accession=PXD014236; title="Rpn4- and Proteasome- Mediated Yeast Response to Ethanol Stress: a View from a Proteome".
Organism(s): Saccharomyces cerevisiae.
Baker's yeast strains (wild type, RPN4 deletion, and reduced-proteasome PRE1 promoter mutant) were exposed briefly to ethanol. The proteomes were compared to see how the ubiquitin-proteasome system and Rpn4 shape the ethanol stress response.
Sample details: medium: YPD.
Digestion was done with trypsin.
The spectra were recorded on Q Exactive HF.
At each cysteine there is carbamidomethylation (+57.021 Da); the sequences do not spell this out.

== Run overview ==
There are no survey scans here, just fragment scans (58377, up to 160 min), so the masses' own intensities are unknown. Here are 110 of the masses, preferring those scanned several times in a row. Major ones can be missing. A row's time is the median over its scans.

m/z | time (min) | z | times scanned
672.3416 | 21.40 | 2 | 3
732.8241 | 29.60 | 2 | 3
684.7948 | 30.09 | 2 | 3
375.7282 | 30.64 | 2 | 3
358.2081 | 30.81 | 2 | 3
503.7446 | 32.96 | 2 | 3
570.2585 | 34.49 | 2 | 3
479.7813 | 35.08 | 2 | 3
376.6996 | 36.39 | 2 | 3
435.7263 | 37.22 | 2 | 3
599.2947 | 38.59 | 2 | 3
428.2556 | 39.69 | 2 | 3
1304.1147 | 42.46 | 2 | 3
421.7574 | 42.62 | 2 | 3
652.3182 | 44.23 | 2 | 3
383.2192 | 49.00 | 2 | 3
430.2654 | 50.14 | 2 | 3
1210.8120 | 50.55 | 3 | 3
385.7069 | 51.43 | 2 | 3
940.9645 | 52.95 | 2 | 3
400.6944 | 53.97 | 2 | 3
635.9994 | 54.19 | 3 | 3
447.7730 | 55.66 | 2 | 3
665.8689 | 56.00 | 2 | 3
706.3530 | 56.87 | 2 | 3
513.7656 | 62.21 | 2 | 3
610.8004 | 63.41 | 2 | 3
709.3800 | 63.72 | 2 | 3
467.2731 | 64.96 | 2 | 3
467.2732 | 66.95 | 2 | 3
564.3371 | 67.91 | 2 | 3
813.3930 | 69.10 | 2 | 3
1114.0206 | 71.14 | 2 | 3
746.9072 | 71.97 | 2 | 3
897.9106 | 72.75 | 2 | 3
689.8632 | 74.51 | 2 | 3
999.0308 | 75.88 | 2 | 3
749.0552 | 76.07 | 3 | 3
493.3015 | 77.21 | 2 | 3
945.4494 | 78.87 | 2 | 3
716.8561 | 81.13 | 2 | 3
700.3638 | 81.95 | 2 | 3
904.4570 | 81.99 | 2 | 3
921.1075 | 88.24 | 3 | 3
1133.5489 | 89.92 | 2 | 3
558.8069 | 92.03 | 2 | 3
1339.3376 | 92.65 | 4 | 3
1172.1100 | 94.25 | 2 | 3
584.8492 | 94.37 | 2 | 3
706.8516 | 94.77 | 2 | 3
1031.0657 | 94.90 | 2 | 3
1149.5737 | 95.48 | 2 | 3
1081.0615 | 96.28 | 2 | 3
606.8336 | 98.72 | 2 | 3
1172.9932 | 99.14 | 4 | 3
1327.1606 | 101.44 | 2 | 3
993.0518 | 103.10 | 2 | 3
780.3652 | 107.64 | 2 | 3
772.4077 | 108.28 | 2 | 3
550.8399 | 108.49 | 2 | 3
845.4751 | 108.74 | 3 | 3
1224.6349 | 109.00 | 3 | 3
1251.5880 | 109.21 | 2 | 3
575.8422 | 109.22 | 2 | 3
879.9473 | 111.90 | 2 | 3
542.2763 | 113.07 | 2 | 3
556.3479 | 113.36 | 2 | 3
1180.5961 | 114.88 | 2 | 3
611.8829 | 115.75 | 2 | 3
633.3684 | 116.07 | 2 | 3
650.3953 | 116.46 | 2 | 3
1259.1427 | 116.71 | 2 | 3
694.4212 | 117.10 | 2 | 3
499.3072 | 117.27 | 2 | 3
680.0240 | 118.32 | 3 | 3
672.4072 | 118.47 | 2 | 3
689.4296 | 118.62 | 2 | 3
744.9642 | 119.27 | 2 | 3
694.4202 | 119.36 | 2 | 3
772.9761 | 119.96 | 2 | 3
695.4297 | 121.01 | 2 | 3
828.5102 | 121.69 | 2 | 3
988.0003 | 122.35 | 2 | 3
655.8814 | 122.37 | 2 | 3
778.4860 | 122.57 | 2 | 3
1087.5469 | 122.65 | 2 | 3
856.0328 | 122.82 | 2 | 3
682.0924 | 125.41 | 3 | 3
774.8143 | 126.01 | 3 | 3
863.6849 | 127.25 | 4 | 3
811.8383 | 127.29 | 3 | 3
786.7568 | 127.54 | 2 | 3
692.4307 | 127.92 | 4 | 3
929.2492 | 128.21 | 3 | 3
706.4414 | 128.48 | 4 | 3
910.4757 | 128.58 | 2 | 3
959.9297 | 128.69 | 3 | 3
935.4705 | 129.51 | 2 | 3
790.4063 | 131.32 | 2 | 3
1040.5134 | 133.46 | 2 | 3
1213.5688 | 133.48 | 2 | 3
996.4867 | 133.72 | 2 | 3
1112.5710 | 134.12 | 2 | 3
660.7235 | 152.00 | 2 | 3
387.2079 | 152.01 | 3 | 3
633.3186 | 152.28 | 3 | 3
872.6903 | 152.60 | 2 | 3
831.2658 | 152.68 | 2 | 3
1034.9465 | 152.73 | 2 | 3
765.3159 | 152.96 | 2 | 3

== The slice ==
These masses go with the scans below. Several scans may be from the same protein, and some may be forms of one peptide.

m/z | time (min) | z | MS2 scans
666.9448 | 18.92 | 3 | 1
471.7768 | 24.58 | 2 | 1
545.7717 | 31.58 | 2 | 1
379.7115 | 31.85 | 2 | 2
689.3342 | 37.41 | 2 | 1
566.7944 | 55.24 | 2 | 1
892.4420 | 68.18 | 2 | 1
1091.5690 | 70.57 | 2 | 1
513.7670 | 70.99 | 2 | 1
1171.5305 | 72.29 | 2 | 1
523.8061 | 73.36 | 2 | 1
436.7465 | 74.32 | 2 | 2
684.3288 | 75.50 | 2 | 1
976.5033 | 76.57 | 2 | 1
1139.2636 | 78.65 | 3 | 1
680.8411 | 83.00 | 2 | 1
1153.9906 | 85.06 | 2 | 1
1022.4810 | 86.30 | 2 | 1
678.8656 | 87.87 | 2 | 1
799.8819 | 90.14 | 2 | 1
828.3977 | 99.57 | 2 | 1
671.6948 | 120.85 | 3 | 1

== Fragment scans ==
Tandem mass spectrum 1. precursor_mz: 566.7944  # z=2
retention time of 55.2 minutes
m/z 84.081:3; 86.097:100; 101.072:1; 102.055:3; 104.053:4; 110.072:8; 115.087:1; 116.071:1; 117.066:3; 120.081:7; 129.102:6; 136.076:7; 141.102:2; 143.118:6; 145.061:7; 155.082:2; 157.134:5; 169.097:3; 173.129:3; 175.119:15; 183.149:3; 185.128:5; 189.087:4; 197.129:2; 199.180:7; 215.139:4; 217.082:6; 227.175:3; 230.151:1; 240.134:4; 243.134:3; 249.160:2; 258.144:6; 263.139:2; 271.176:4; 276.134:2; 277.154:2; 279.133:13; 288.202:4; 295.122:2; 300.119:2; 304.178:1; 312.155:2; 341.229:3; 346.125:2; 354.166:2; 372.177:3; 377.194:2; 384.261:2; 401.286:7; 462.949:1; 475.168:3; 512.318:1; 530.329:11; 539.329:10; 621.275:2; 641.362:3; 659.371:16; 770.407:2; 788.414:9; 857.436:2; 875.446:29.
Shortlist:
  SGLSEEELLR (secure)
Annotated peaks: [(86.097, "Imm-L/I"), (102.055, "Imm-E"), (117.066, "a2"), (145.061, "b2"), (175.119, "y1"), (189.087, "SE-28 internal"), (199.180, "LL-28 internal"), (215.139, "EL-28 internal"), (217.082, "SE internal"), (227.175, "LL internal"), (230.151, "a3"), (240.134, "b3-18"), (243.134, "EL internal"), (258.144, "b3"), (271.176, "y2-17"), (288.202, "y2"), (346.125, "SEE internal"), (354.166, "EEL-18 internal"), (372.177, "EEL internal"), (384.261, "y3-17"), (401.286, "y3"), (475.168, "SEEE internal"), (512.318, "y4-18"), (530.329, "y4"), (641.362, "y5-18"), (659.371, "y5"), (770.407, "y6-18"), (788.414, "y6"), (857.436, "y7-18"), (875.446, "y7")]

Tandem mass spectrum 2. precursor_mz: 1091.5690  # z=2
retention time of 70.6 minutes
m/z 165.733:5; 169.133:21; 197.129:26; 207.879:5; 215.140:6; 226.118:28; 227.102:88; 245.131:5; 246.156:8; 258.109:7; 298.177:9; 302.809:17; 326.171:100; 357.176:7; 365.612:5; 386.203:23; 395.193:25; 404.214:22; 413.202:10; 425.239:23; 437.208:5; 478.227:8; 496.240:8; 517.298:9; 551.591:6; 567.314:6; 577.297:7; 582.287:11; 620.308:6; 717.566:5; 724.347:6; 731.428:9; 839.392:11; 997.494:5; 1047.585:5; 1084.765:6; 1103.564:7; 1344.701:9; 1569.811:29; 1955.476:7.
Shortlist:
  VPEVSTPQLQDEQTLIQEK (secure)
Annotated peaks: [(169.133, "a2"), (197.129, "b2"), (215.140, "TL internal"), (226.118, "PQ internal"), (227.102, "PE internal"), (258.109, "EQ internal"), (298.177, "a3"), (326.171, "b3"), (357.176, "LQD internal"), (386.203, "y3-18"), (404.214, "y3"), (413.202, "PEVS internal"), (425.239, "b4"), (517.298, "y4"), (582.287, "PQLQD internal"), (731.428, "y6"), (1103.564, "y9"), (1344.701, "y11"), (1569.811, "y13")]

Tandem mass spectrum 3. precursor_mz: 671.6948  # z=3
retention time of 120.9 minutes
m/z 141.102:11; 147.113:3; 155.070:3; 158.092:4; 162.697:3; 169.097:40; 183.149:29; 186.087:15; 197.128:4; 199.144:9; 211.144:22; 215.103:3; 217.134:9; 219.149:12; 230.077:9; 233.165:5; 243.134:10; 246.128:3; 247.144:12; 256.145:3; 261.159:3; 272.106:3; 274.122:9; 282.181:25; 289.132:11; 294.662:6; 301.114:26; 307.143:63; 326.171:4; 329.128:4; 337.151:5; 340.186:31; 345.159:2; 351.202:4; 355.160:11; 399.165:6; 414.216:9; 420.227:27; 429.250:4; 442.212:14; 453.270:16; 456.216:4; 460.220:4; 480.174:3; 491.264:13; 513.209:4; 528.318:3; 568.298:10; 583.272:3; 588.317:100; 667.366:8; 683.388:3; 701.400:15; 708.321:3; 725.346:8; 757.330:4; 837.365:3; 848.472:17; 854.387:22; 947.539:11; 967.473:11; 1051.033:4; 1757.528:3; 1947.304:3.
Shortlist:
  ANDVDPIELVVFLPALCK (secure)
Annotated peaks: [(141.102, "PA-28 internal"), (147.113, "y1"), (158.092, "a2"), (169.097, "PA internal"), (183.149, "PI-28 internal"), (186.087, "b2"), (199.144, "VV internal"), (211.144, "PI internal"), (215.103, "DV internal"), (219.149, "VF-28 internal"), (230.077, "ND internal"), (233.165, "FL-28 internal"), (243.134, "IE internal"), (246.128, "LC-28 internal"), (247.144, "VF internal"), (261.159, "FL internal"), (274.122, "LC internal"), (282.181, "LPA internal"), (289.132, "y2-18"), (294.662, "y5^2+"), (301.114, "b3"), (307.143, "y2"), (326.171, "DPI internal"), (340.186, "PIE internal"), (345.159, "ALC internal"), (351.202, "y6^2+"), (420.227, "y3"), (429.250, "FLPA internal"), (442.212, "PALC internal"), (453.270, "PIEL internal"), (491.264, "y4"), (588.317, "y5"), (701.400, "y6"), (708.321, "b7-17"), (725.346, "b7"), (837.365, "b8-17"), (848.472, "y7"), (854.387, "b8"), (947.539, "y8"), (967.473, "b9")]

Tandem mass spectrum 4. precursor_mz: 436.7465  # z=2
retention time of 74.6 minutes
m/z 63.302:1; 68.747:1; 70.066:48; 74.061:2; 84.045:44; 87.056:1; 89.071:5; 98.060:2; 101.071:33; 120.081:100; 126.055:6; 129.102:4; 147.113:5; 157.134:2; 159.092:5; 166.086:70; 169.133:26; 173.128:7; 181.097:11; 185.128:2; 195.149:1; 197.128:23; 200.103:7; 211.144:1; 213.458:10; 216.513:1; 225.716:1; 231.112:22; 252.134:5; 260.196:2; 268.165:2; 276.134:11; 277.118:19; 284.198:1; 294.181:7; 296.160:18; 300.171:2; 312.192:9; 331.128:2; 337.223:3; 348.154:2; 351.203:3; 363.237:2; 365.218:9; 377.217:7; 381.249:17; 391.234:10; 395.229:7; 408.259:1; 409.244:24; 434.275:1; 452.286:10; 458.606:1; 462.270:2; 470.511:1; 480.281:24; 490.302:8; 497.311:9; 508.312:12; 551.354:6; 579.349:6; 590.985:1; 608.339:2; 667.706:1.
Shortlist:
  VPPTIAQF (secure)
Annotated peaks: [(70.066, "Imm-P"), (74.061, "Imm-T"), (84.045, "Imm-Q-17"), (101.071, "Imm-Q"), (120.081, "Imm-F"), (157.134, "IA-28 internal"), (166.086, "y1"), (169.133, "a2"), (185.128, "IA internal"), (197.128, "b2"), (200.103, "AQ internal"), (276.134, "y2-18"), (277.118, "y2-17"), (294.181, "b3"), (296.160, "PPT internal"), (312.192, "PTI internal"), (348.154, "y3-17"), (377.217, "b4-18"), (395.229, "b4"), (409.244, "PPTI internal"), (480.281, "PPTIA internal"), (490.302, "b5-18"), (508.312, "b5"), (551.354, "a6"), (579.349, "b6"), (608.339, "PPTIAQ internal")]

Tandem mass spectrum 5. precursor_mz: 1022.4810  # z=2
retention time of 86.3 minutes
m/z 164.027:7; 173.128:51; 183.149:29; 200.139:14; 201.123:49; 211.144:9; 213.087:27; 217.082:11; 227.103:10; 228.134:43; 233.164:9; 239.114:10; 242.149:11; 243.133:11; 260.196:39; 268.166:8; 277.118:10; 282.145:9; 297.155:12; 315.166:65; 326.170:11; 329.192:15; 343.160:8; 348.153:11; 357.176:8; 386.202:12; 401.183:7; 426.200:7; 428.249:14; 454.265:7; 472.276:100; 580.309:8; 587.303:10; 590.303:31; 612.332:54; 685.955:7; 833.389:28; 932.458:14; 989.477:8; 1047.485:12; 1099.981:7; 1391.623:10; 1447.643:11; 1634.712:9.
Shortlist:
  SIPLGEGDLDDVGADFNPGR (probable)
Annotated peaks: [(173.128, "a2"), (201.123, "b2"), (228.134, "VGA internal"), (268.166, "PLG internal"), (329.192, "y3"), (343.160, "DVGA internal"), (357.176, "LGEG internal"), (590.303, "y5"), (833.389, "y8"), (932.458, "y9"), (1047.485, "y10"), (1447.643, "y14")]

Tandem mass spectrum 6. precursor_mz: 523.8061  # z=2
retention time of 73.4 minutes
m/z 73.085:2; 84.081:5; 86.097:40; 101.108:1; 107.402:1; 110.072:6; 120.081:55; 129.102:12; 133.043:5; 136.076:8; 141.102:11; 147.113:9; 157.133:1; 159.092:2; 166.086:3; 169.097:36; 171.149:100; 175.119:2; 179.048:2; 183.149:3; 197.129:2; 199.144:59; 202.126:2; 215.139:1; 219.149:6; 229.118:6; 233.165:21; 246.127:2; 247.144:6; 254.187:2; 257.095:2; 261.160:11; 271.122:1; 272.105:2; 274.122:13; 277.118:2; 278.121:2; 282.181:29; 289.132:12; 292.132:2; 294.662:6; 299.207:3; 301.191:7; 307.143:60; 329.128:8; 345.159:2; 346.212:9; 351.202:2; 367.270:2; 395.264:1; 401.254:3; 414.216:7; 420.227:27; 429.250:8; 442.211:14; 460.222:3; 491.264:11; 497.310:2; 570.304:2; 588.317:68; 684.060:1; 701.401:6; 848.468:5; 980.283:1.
Relative to scan 3, this peptide measures about 966.46 Da lighter. Recurring here: scan 3's y2, y3, y4, y5, y5^2+, y6, y6^2+ and y7.
Shortlist:
  VVFLPALCK (secure)
Annotated peaks: [(84.081, "Imm-K-17"), (86.097, "Imm-L/I"), (101.108, "Imm-K"), (120.081, "Imm-F"), (129.102, "y1-18"), (133.043, "Imm-C(cam)"), (141.102, "PA-28 internal"), (147.113, "y1"), (169.097, "PA internal"), (171.149, "a2"), (199.144, "b2"), (219.149, "VF-28 internal"), (233.165, "FL-28 internal"), (246.127, "LC-28 internal"), (247.144, "VF internal"), (261.160, "FL internal"), (274.122, "LC internal"), (282.181, "LPA internal"), (289.132, "y2-18"), (294.662, "y5^2+"), (307.143, "y2"), (345.159, "ALC internal"), (346.212, "b3"), (351.202, "y6^2+"), (395.264, "LPAL internal"), (420.227, "y3"), (429.250, "FLPA internal"), (442.211, "PALC internal"), (491.264, "y4"), (588.317, "y5"), (701.401, "y6"), (848.468, "y7")]

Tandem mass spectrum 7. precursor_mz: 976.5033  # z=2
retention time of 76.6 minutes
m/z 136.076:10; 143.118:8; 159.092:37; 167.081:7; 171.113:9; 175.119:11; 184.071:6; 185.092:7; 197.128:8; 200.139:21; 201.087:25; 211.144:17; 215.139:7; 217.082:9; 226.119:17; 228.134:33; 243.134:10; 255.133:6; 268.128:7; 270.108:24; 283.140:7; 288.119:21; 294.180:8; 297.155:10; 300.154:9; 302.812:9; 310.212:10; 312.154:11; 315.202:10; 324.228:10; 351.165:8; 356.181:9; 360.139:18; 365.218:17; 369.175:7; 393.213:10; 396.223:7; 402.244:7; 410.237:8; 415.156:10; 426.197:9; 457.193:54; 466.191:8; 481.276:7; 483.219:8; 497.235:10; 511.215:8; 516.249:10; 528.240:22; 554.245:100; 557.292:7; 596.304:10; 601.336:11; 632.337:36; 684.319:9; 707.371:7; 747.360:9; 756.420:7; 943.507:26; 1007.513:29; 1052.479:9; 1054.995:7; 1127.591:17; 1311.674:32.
Shortlist:
  ADNNLLPSPSPQLTEDIK (probable)
Annotated peaks: [(415.156, "b4"), (511.215, "b5-17"), (528.240, "b5"), (943.507, "y8"), (1127.591, "y10"), (1311.674, "y12")]

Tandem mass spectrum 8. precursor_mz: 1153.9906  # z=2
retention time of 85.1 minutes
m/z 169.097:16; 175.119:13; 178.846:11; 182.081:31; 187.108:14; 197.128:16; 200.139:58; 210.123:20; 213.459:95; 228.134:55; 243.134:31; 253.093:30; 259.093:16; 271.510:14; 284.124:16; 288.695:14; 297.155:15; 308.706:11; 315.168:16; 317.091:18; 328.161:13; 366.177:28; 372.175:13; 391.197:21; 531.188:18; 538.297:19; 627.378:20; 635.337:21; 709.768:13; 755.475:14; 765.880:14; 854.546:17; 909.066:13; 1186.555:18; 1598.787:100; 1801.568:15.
Shortlist: unidentified

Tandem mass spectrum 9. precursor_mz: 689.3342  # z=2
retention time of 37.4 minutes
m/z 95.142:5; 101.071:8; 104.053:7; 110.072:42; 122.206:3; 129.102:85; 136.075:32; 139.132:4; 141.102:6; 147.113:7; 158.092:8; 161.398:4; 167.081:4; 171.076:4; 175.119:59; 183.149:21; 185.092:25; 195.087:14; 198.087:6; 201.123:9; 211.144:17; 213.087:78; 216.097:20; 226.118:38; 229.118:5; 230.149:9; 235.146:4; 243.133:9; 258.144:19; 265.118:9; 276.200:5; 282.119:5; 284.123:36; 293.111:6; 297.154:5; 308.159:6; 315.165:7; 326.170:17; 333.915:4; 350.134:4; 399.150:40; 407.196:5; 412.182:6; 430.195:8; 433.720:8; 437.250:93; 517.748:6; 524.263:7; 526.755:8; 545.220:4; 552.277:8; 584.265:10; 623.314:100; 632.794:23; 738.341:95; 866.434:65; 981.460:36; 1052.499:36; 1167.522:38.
Shortlist:
  LPDADKDADYVR (secure)
Annotated peaks: [(136.075, "Imm-Y"), (158.092, "y1-17"), (175.119, "y1"), (183.149, "a2"), (185.092, "PD-28 internal"), (211.144, "b2"), (213.087, "PD internal"), (284.123, "PDA internal"), (308.159, "b3-18"), (315.165, "ADK internal"), (326.170, "b3"), (350.134, "ADY internal"), (399.150, "PDAD internal"), (430.195, "DADK internal"), (433.720, "y7^2+"), (437.250, "y3"), (517.748, "y9-18^2+"), (526.755, "y9^2+"), (552.277, "y4"), (584.265, "y10^2+"), (623.314, "y5"), (632.794, "y11^2+"), (738.341, "y6"), (866.434, "y7"), (981.460, "y8"), (1052.499, "y9"), (1167.522, "y10")]

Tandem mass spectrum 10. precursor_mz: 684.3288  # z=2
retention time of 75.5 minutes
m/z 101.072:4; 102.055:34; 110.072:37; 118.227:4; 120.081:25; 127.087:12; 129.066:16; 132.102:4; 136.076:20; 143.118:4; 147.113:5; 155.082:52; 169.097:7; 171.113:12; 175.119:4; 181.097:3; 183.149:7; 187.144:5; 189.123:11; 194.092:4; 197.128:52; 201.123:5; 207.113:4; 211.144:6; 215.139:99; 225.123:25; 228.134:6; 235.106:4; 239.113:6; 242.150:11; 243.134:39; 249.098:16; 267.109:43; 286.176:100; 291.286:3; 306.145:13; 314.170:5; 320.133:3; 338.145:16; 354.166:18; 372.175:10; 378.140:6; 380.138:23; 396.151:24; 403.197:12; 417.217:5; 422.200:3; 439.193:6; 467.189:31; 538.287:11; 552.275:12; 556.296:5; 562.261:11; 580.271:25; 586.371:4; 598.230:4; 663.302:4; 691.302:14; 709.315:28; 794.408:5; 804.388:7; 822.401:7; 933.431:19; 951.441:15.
Shortlist:
  AHELELEEQNR (probable)
  HAELELEEQNR (outside chance)
The order of two neighbouring residues is in doubt.
Annotated peaks (top candidate): [(101.072, "Imm-Q"), (102.055, "Imm-E"), (110.072, "Imm-H"), (175.119, "y1"), (320.133, "b3-18"), (338.145, "b3"), (417.217, "y3"), (552.275, "a5"), (562.261, "b5-18"), (580.271, "b5"), (794.408, "a7"), (804.388, "b7-18"), (822.401, "b7"), (933.431, "b8-18"), (951.441, "b8")]

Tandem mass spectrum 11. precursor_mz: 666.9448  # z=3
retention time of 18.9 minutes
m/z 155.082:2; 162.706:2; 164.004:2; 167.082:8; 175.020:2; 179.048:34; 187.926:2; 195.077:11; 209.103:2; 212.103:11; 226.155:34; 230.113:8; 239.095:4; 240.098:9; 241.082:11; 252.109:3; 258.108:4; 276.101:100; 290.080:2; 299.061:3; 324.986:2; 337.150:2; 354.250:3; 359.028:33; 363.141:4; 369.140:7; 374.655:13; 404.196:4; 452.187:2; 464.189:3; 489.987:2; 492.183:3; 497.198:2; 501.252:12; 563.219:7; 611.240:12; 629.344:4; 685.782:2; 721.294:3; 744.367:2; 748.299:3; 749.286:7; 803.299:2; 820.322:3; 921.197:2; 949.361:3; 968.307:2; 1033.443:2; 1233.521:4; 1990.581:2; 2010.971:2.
Shortlist:
  QEQENHAECEDKPKPC (secure)
Annotated peaks: [(179.048, "y1"), (209.103, "HA internal"), (226.155, "KP internal"), (230.113, "a2"), (240.098, "b2-18"), (241.082, "b2-17"), (252.109, "NH internal"), (258.108, "b2"), (276.101, "y2"), (290.080, "EC internal"), (354.250, "KPK internal"), (369.140, "b3-17"), (374.655, "b6-18^2+"), (404.196, "y3"), (452.187, "ENHA internal"), (497.198, "b4-18"), (501.252, "y4"), (611.240, "b5-18"), (629.344, "y5"), (744.367, "y6"), (748.299, "b6-18"), (749.286, "b6-17"), (820.322, "b7-17"), (949.361, "b8-17"), (1033.443, "y8"), (1233.521, "y10")]

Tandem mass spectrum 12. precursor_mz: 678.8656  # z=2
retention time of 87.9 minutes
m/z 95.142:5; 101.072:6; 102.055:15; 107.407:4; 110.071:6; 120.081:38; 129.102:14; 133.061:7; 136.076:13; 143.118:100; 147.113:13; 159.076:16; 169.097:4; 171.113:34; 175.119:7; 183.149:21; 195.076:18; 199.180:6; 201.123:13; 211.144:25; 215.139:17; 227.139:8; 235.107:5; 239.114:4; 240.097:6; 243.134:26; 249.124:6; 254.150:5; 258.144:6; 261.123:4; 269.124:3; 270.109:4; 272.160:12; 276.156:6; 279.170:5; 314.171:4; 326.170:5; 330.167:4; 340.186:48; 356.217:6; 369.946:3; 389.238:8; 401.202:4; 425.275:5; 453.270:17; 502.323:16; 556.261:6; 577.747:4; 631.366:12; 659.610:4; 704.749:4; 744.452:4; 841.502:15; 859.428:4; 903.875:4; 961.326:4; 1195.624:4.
Shortlist:
  GIETDPLEILEK (probable)
  GITEDPLEILEK (outside chance)
The order of two neighbouring residues is in doubt.
Annotated peaks (top candidate): [(102.055, "Imm-E"), (129.102, "y1-18"), (143.118, "a2"), (147.113, "y1"), (171.113, "b2"), (258.144, "y2-18"), (272.160, "a3"), (276.156, "y2"), (326.170, "DPL internal"), (340.186, "PLE internal"), (356.217, "LEI internal"), (389.238, "y3"), (401.202, "b4"), (453.270, "PLEI internal"), (502.323, "y4"), (631.366, "y5"), (744.452, "y6"), (841.502, "y7")]

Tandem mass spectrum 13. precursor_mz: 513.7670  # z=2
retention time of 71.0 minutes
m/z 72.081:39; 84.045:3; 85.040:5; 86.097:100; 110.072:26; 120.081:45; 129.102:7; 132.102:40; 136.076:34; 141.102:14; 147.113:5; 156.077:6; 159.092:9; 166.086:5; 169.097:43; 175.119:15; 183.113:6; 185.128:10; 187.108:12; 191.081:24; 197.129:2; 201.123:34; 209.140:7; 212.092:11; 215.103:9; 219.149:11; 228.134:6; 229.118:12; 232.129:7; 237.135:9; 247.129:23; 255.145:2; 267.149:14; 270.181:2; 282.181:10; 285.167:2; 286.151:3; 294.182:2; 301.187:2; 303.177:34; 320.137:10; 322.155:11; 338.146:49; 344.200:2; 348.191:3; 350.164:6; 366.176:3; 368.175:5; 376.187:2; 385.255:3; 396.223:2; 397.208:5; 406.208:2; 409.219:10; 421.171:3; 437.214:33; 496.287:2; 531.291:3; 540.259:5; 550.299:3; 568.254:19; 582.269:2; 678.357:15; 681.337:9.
Shortlist:
  AEHVMLVDL (secure)
Annotated peaks: [(72.081, "Imm-V"), (84.045, "Imm-E-18"), (86.097, "Imm-L/I"), (110.072, "Imm-H"), (132.102, "y1"), (187.108, "VD-28 internal"), (209.140, "HV-28 internal"), (215.103, "VD internal"), (229.118, "y2-18"), (237.135, "HV internal"), (247.129, "y2"), (320.137, "b3-18"), (338.146, "b3"), (344.200, "VML internal"), (366.176, "EHV internal"), (368.175, "HVM internal"), (409.219, "a4"), (437.214, "b4"), (540.259, "a5"), (568.254, "b5"), (681.337, "b6")]

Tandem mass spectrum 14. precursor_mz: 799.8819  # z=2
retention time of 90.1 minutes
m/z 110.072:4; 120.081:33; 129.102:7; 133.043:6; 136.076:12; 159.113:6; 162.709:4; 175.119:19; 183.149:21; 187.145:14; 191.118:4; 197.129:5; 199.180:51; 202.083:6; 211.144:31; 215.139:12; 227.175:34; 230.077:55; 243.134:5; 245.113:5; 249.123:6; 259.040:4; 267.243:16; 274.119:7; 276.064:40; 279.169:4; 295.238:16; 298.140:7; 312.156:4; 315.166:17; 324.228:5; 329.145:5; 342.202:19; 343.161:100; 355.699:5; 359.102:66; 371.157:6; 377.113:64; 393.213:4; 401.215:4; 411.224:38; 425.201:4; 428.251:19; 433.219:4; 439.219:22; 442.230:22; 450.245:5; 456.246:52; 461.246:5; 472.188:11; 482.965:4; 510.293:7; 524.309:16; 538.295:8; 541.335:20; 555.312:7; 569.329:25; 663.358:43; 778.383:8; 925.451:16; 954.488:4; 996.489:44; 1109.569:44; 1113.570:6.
Shortlist:
  CDTIIAFDNVFQR (secure)
Annotated peaks: [(120.081, "Imm-F"), (133.043, "a1"), (175.119, "y1"), (276.064, "b2"), (329.145, "DNV internal"), (359.102, "b3-18"), (377.113, "b3"), (433.219, "y3-17"), (450.245, "y3"), (472.188, "b4-18"), (663.358, "y5"), (778.383, "y6"), (925.451, "y7"), (996.489, "y8"), (1109.569, "y9")]

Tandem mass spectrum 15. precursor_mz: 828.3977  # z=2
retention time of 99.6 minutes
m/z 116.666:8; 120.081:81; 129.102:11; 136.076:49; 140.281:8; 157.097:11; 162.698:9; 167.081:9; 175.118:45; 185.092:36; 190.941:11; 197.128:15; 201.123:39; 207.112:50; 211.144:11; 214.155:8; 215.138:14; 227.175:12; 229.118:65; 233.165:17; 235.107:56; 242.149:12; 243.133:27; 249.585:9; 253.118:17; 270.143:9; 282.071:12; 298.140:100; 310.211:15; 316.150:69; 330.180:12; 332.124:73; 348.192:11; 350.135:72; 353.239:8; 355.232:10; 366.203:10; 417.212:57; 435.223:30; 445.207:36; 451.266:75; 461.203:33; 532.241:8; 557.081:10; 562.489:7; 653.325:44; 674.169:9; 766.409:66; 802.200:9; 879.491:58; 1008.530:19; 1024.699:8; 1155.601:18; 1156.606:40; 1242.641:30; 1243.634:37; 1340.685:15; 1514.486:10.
Shortlist:
  DNSPSFEIISDYIR (secure)
Annotated peaks: [(120.081, "Imm-F"), (136.076, "Imm-Y"), (175.118, "y1"), (298.140, "ISD-18 internal"), (316.150, "ISD internal"), (451.266, "y3"), (461.203, "PSFE internal"), (653.325, "y5"), (766.409, "y6"), (879.491, "y7"), (1008.530, "y8"), (1155.601, "y9"), (1242.641, "y10"), (1243.634, "y10 iso1")]

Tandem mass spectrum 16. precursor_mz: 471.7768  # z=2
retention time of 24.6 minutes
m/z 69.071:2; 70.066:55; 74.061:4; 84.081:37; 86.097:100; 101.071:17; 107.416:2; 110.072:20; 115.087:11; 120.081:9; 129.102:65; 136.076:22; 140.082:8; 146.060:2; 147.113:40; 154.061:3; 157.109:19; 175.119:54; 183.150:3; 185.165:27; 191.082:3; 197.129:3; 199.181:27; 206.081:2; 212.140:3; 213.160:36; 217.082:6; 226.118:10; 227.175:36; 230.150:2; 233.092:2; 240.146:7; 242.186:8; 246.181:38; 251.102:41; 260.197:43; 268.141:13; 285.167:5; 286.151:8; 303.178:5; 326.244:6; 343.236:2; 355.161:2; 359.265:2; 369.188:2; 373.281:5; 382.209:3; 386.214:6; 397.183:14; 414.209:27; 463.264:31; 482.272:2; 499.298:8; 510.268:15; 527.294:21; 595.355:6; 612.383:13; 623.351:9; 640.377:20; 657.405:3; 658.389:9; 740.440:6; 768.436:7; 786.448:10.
Shortlist:
  RQELLQR (secure)
Annotated peaks: [(86.097, "Imm-L/I"), (101.071, "Imm-Q"), (157.109, "y1-18"), (175.119, "y1"), (268.141, "b2-17"), (285.167, "b2"), (286.151, "y2-17"), (303.178, "y2"), (386.214, "a3"), (397.183, "b3-17"), (414.209, "b3"), (463.264, "prec-17^2+"), (499.298, "a4"), (510.268, "b4-17"), (527.294, "b4"), (612.383, "a5"), (623.351, "b5-17"), (640.377, "b5"), (658.389, "y5"), (740.440, "a6"), (768.436, "b6"), (786.448, "y6")]

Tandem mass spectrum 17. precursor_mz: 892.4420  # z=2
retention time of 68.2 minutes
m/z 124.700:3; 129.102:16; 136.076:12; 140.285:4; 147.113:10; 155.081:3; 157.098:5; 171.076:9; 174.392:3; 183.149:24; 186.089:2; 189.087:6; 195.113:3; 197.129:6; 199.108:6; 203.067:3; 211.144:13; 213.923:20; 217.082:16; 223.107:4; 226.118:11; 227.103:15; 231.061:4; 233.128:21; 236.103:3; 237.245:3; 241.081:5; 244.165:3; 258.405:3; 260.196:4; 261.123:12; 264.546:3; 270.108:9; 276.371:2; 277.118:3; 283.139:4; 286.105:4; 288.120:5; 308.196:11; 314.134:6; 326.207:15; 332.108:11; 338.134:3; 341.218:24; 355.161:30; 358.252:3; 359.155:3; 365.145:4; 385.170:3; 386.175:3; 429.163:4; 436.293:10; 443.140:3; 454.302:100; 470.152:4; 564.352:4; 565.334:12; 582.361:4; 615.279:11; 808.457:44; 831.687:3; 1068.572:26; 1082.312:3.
Shortlist:
  TDDSSPIPYPEQPPIK (secure)
Annotated peaks: [(129.102, "y1-18"), (136.076, "Imm-Y"), (147.113, "y1"), (189.087, "a2"), (217.082, "b2"), (260.196, "y2"), (308.196, "PIP internal"), (332.108, "b3"), (355.161, "PEQ internal"), (436.293, "y4-18"), (454.302, "y4"), (565.334, "y5-17"), (582.361, "y5"), (615.279, "PYPEQ internal"), (808.457, "y7"), (1068.572, "y9")]

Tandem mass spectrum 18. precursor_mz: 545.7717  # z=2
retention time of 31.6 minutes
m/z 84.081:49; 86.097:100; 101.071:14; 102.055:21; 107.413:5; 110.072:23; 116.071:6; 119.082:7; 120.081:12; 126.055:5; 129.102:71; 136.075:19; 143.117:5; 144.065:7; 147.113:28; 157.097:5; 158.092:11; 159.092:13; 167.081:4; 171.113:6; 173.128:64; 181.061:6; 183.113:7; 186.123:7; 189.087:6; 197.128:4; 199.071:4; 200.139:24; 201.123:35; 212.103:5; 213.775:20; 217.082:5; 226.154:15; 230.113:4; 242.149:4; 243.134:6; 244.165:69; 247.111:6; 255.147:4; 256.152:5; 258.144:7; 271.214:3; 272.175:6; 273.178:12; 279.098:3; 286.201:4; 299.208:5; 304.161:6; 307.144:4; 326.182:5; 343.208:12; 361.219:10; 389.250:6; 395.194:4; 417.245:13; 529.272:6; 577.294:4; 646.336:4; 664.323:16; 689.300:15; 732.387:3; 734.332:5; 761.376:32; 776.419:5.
Shortlist:
  SLEPSSESVR (favoured)
Annotated peaks: [(86.097, "Imm-L/I"), (102.055, "Imm-E"), (158.092, "y1-17"), (173.128, "a2"), (183.113, "b2-18"), (201.123, "b2"), (343.208, "y3-18"), (361.219, "y3"), (577.294, "y5"), (664.323, "y6"), (761.376, "y7")]

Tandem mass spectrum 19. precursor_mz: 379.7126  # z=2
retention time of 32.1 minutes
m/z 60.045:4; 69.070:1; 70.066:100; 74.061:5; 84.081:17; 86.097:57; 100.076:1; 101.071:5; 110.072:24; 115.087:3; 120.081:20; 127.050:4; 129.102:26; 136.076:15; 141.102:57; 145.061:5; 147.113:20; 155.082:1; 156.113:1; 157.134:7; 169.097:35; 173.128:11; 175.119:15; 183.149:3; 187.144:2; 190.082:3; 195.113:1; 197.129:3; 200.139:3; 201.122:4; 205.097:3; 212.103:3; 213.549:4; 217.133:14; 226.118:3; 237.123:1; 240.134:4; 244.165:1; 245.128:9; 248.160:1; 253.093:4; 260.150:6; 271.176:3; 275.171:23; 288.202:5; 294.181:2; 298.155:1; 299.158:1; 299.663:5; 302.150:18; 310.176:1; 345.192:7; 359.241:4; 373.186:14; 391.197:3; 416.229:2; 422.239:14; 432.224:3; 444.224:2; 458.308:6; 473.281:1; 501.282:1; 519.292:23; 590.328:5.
Shortlist:
  APAPFGAK (secure)
Annotated peaks: [(70.066, "Imm-P"), (84.081, "Imm-K-17"), (120.081, "Imm-F"), (129.102, "y1-18"), (141.102, "a2"), (147.113, "y1"), (169.097, "b2"), (200.139, "y2-18"), (201.122, "y2-17"), (205.097, "FG internal"), (217.133, "PF-28 internal"), (240.134, "b3"), (245.128, "PF internal"), (260.150, "y5^2+"), (275.171, "y3"), (302.150, "PFG internal"), (373.186, "APFG internal"), (422.239, "y4"), (519.292, "y5"), (590.328, "y6")]

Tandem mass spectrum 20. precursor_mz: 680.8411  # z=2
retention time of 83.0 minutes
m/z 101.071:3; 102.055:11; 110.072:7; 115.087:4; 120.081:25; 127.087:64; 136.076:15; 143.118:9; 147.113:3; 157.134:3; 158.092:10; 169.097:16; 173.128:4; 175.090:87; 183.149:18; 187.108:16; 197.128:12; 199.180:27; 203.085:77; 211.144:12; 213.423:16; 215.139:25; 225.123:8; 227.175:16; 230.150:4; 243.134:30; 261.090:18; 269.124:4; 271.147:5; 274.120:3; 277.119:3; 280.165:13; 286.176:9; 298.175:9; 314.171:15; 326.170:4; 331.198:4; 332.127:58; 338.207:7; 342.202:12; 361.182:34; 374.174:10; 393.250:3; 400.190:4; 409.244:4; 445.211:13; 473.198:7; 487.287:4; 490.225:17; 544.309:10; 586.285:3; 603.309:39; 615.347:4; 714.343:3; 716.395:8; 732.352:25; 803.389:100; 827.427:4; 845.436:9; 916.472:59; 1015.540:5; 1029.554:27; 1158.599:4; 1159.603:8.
Shortlist:
  AMELIAELEGER (secure)
Annotated peaks: [(102.055, "Imm-E"), (158.092, "y1-17"), (175.090, "a2"), (199.180, "LI-28 internal"), (203.085, "b2"), (215.139, "EL-28 internal"), (225.123, "EL-18 internal"), (227.175, "LI internal"), (243.134, "EL internal"), (261.090, "ME internal"), (314.171, "IAE internal"), (332.127, "b3"), (361.182, "y3"), (374.174, "MEL internal"), (445.211, "b4"), (473.198, "y4-17"), (490.225, "y4"), (586.285, "y5-17"), (603.309, "y5"), (714.343, "y6-18"), (732.352, "y6"), (803.389, "y7"), (916.472, "y8"), (1029.554, "y9"), (1158.599, "y10")]

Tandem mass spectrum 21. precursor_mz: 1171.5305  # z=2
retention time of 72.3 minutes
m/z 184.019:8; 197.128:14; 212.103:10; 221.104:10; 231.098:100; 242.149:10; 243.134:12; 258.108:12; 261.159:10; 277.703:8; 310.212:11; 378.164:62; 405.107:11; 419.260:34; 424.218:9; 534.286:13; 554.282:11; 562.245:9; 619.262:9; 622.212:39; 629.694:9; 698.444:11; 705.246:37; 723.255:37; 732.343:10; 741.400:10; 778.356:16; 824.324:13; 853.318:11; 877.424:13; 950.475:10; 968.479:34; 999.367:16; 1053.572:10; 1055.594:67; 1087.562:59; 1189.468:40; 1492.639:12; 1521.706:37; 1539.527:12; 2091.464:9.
Shortlist:
  TEFLCSLCDEPLVEDDSGKK (probable)
Annotated peaks: [(231.098, "b2"), (310.212, "PLV internal"), (378.164, "b3"), (405.107, "CDE internal"), (419.260, "y4"), (534.286, "y5"), (554.282, "PLVED internal"), (778.356, "y7"), (877.424, "y8"), (1087.562, "y10")]

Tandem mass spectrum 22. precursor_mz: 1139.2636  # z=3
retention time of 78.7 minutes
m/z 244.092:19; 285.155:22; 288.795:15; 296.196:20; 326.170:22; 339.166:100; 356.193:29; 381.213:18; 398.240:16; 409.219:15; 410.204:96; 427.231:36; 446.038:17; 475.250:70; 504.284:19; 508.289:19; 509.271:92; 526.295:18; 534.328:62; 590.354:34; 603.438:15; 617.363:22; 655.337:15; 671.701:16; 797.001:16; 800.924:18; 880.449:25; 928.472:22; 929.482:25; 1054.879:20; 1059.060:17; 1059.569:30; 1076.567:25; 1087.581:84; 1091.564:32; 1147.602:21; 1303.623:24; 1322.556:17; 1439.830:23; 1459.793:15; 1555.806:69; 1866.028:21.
Shortlist: no peptide assigned

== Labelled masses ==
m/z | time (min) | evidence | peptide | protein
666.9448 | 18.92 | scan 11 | QEQENHAECEDKPKPC | COX17
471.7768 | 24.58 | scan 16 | RQELLQR | CDC11
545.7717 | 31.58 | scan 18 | SLEPSSESVR (uncertain) | BOI1, if the peptide is right
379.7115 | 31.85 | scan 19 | APAPFGAK | RPL8B (or a close relative)
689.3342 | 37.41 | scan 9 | LPDADKDADYVR | CCP1
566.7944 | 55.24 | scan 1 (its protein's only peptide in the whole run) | SGLSEEELLR | NCB2 (rests on one peptide)
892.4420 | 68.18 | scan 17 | TDDSSPIPYPEQPPIK | TRP2
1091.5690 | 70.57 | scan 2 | VPEVSTPQLQDEQTLIQEK | BOI1
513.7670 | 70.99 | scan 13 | AEHVMLVDL | TRP2
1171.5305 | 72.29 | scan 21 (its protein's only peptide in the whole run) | TEFLCSLCDEPLVEDDSGKK | TFA1 (rests on one peptide)
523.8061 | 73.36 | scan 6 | VVFLPALCK | RPL8B (or a close relative)
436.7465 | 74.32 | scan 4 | VPPTIAQF | RPL8B (or a close relative)
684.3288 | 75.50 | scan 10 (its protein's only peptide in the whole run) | AHELELEEQNR | ZIP1 (rests on one peptide)
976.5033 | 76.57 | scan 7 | ADNNLLPSPSPQLTEDIK | SQS1
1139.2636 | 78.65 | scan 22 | no label | -
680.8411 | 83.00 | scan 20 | AMELIAELEGER | TRP2
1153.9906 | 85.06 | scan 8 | no label | -
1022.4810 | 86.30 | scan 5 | SIPLGEGDLDDVGADFNPGR | SQS1
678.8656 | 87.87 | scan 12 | GIETDPLEILEK | TRP2
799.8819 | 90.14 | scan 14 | CDTIIAFDNVFQR | TRP2
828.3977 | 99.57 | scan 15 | DNSPSFEIISDYIR | CDC11
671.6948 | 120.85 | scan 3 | ANDVDPIELVVFLPALCK | RPL8B (or a close relative)

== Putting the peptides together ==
- Scans 3, 4, 6 and 19: 4 peptides of Large ribosomal subunit protein eL8B (RPL8B, P29453). These scans cover residues 8-15, 71-78 and 154-171 of its 256 residues. Each could also come from a close relative.
- Scans 5 and 7: 2 peptides of Protein SQS1 (SQS1, P53866). These scans cover residues 51-70 and 336-353 of its 767 residues.
- Scans 12, 13, 14, 17 and 20: 5 peptides of Anthranilate synthase component 1 (TRP2, P00899). These scans cover residues 93-104, 159-171, 204-219, 342-350 and 416-427 of its 507 residues.
- Scans 15 and 16: 2 peptides of Cell division control protein 11 (CDC11, P32458). These scans cover residues 98-111 and 388-394 of its 415 residues.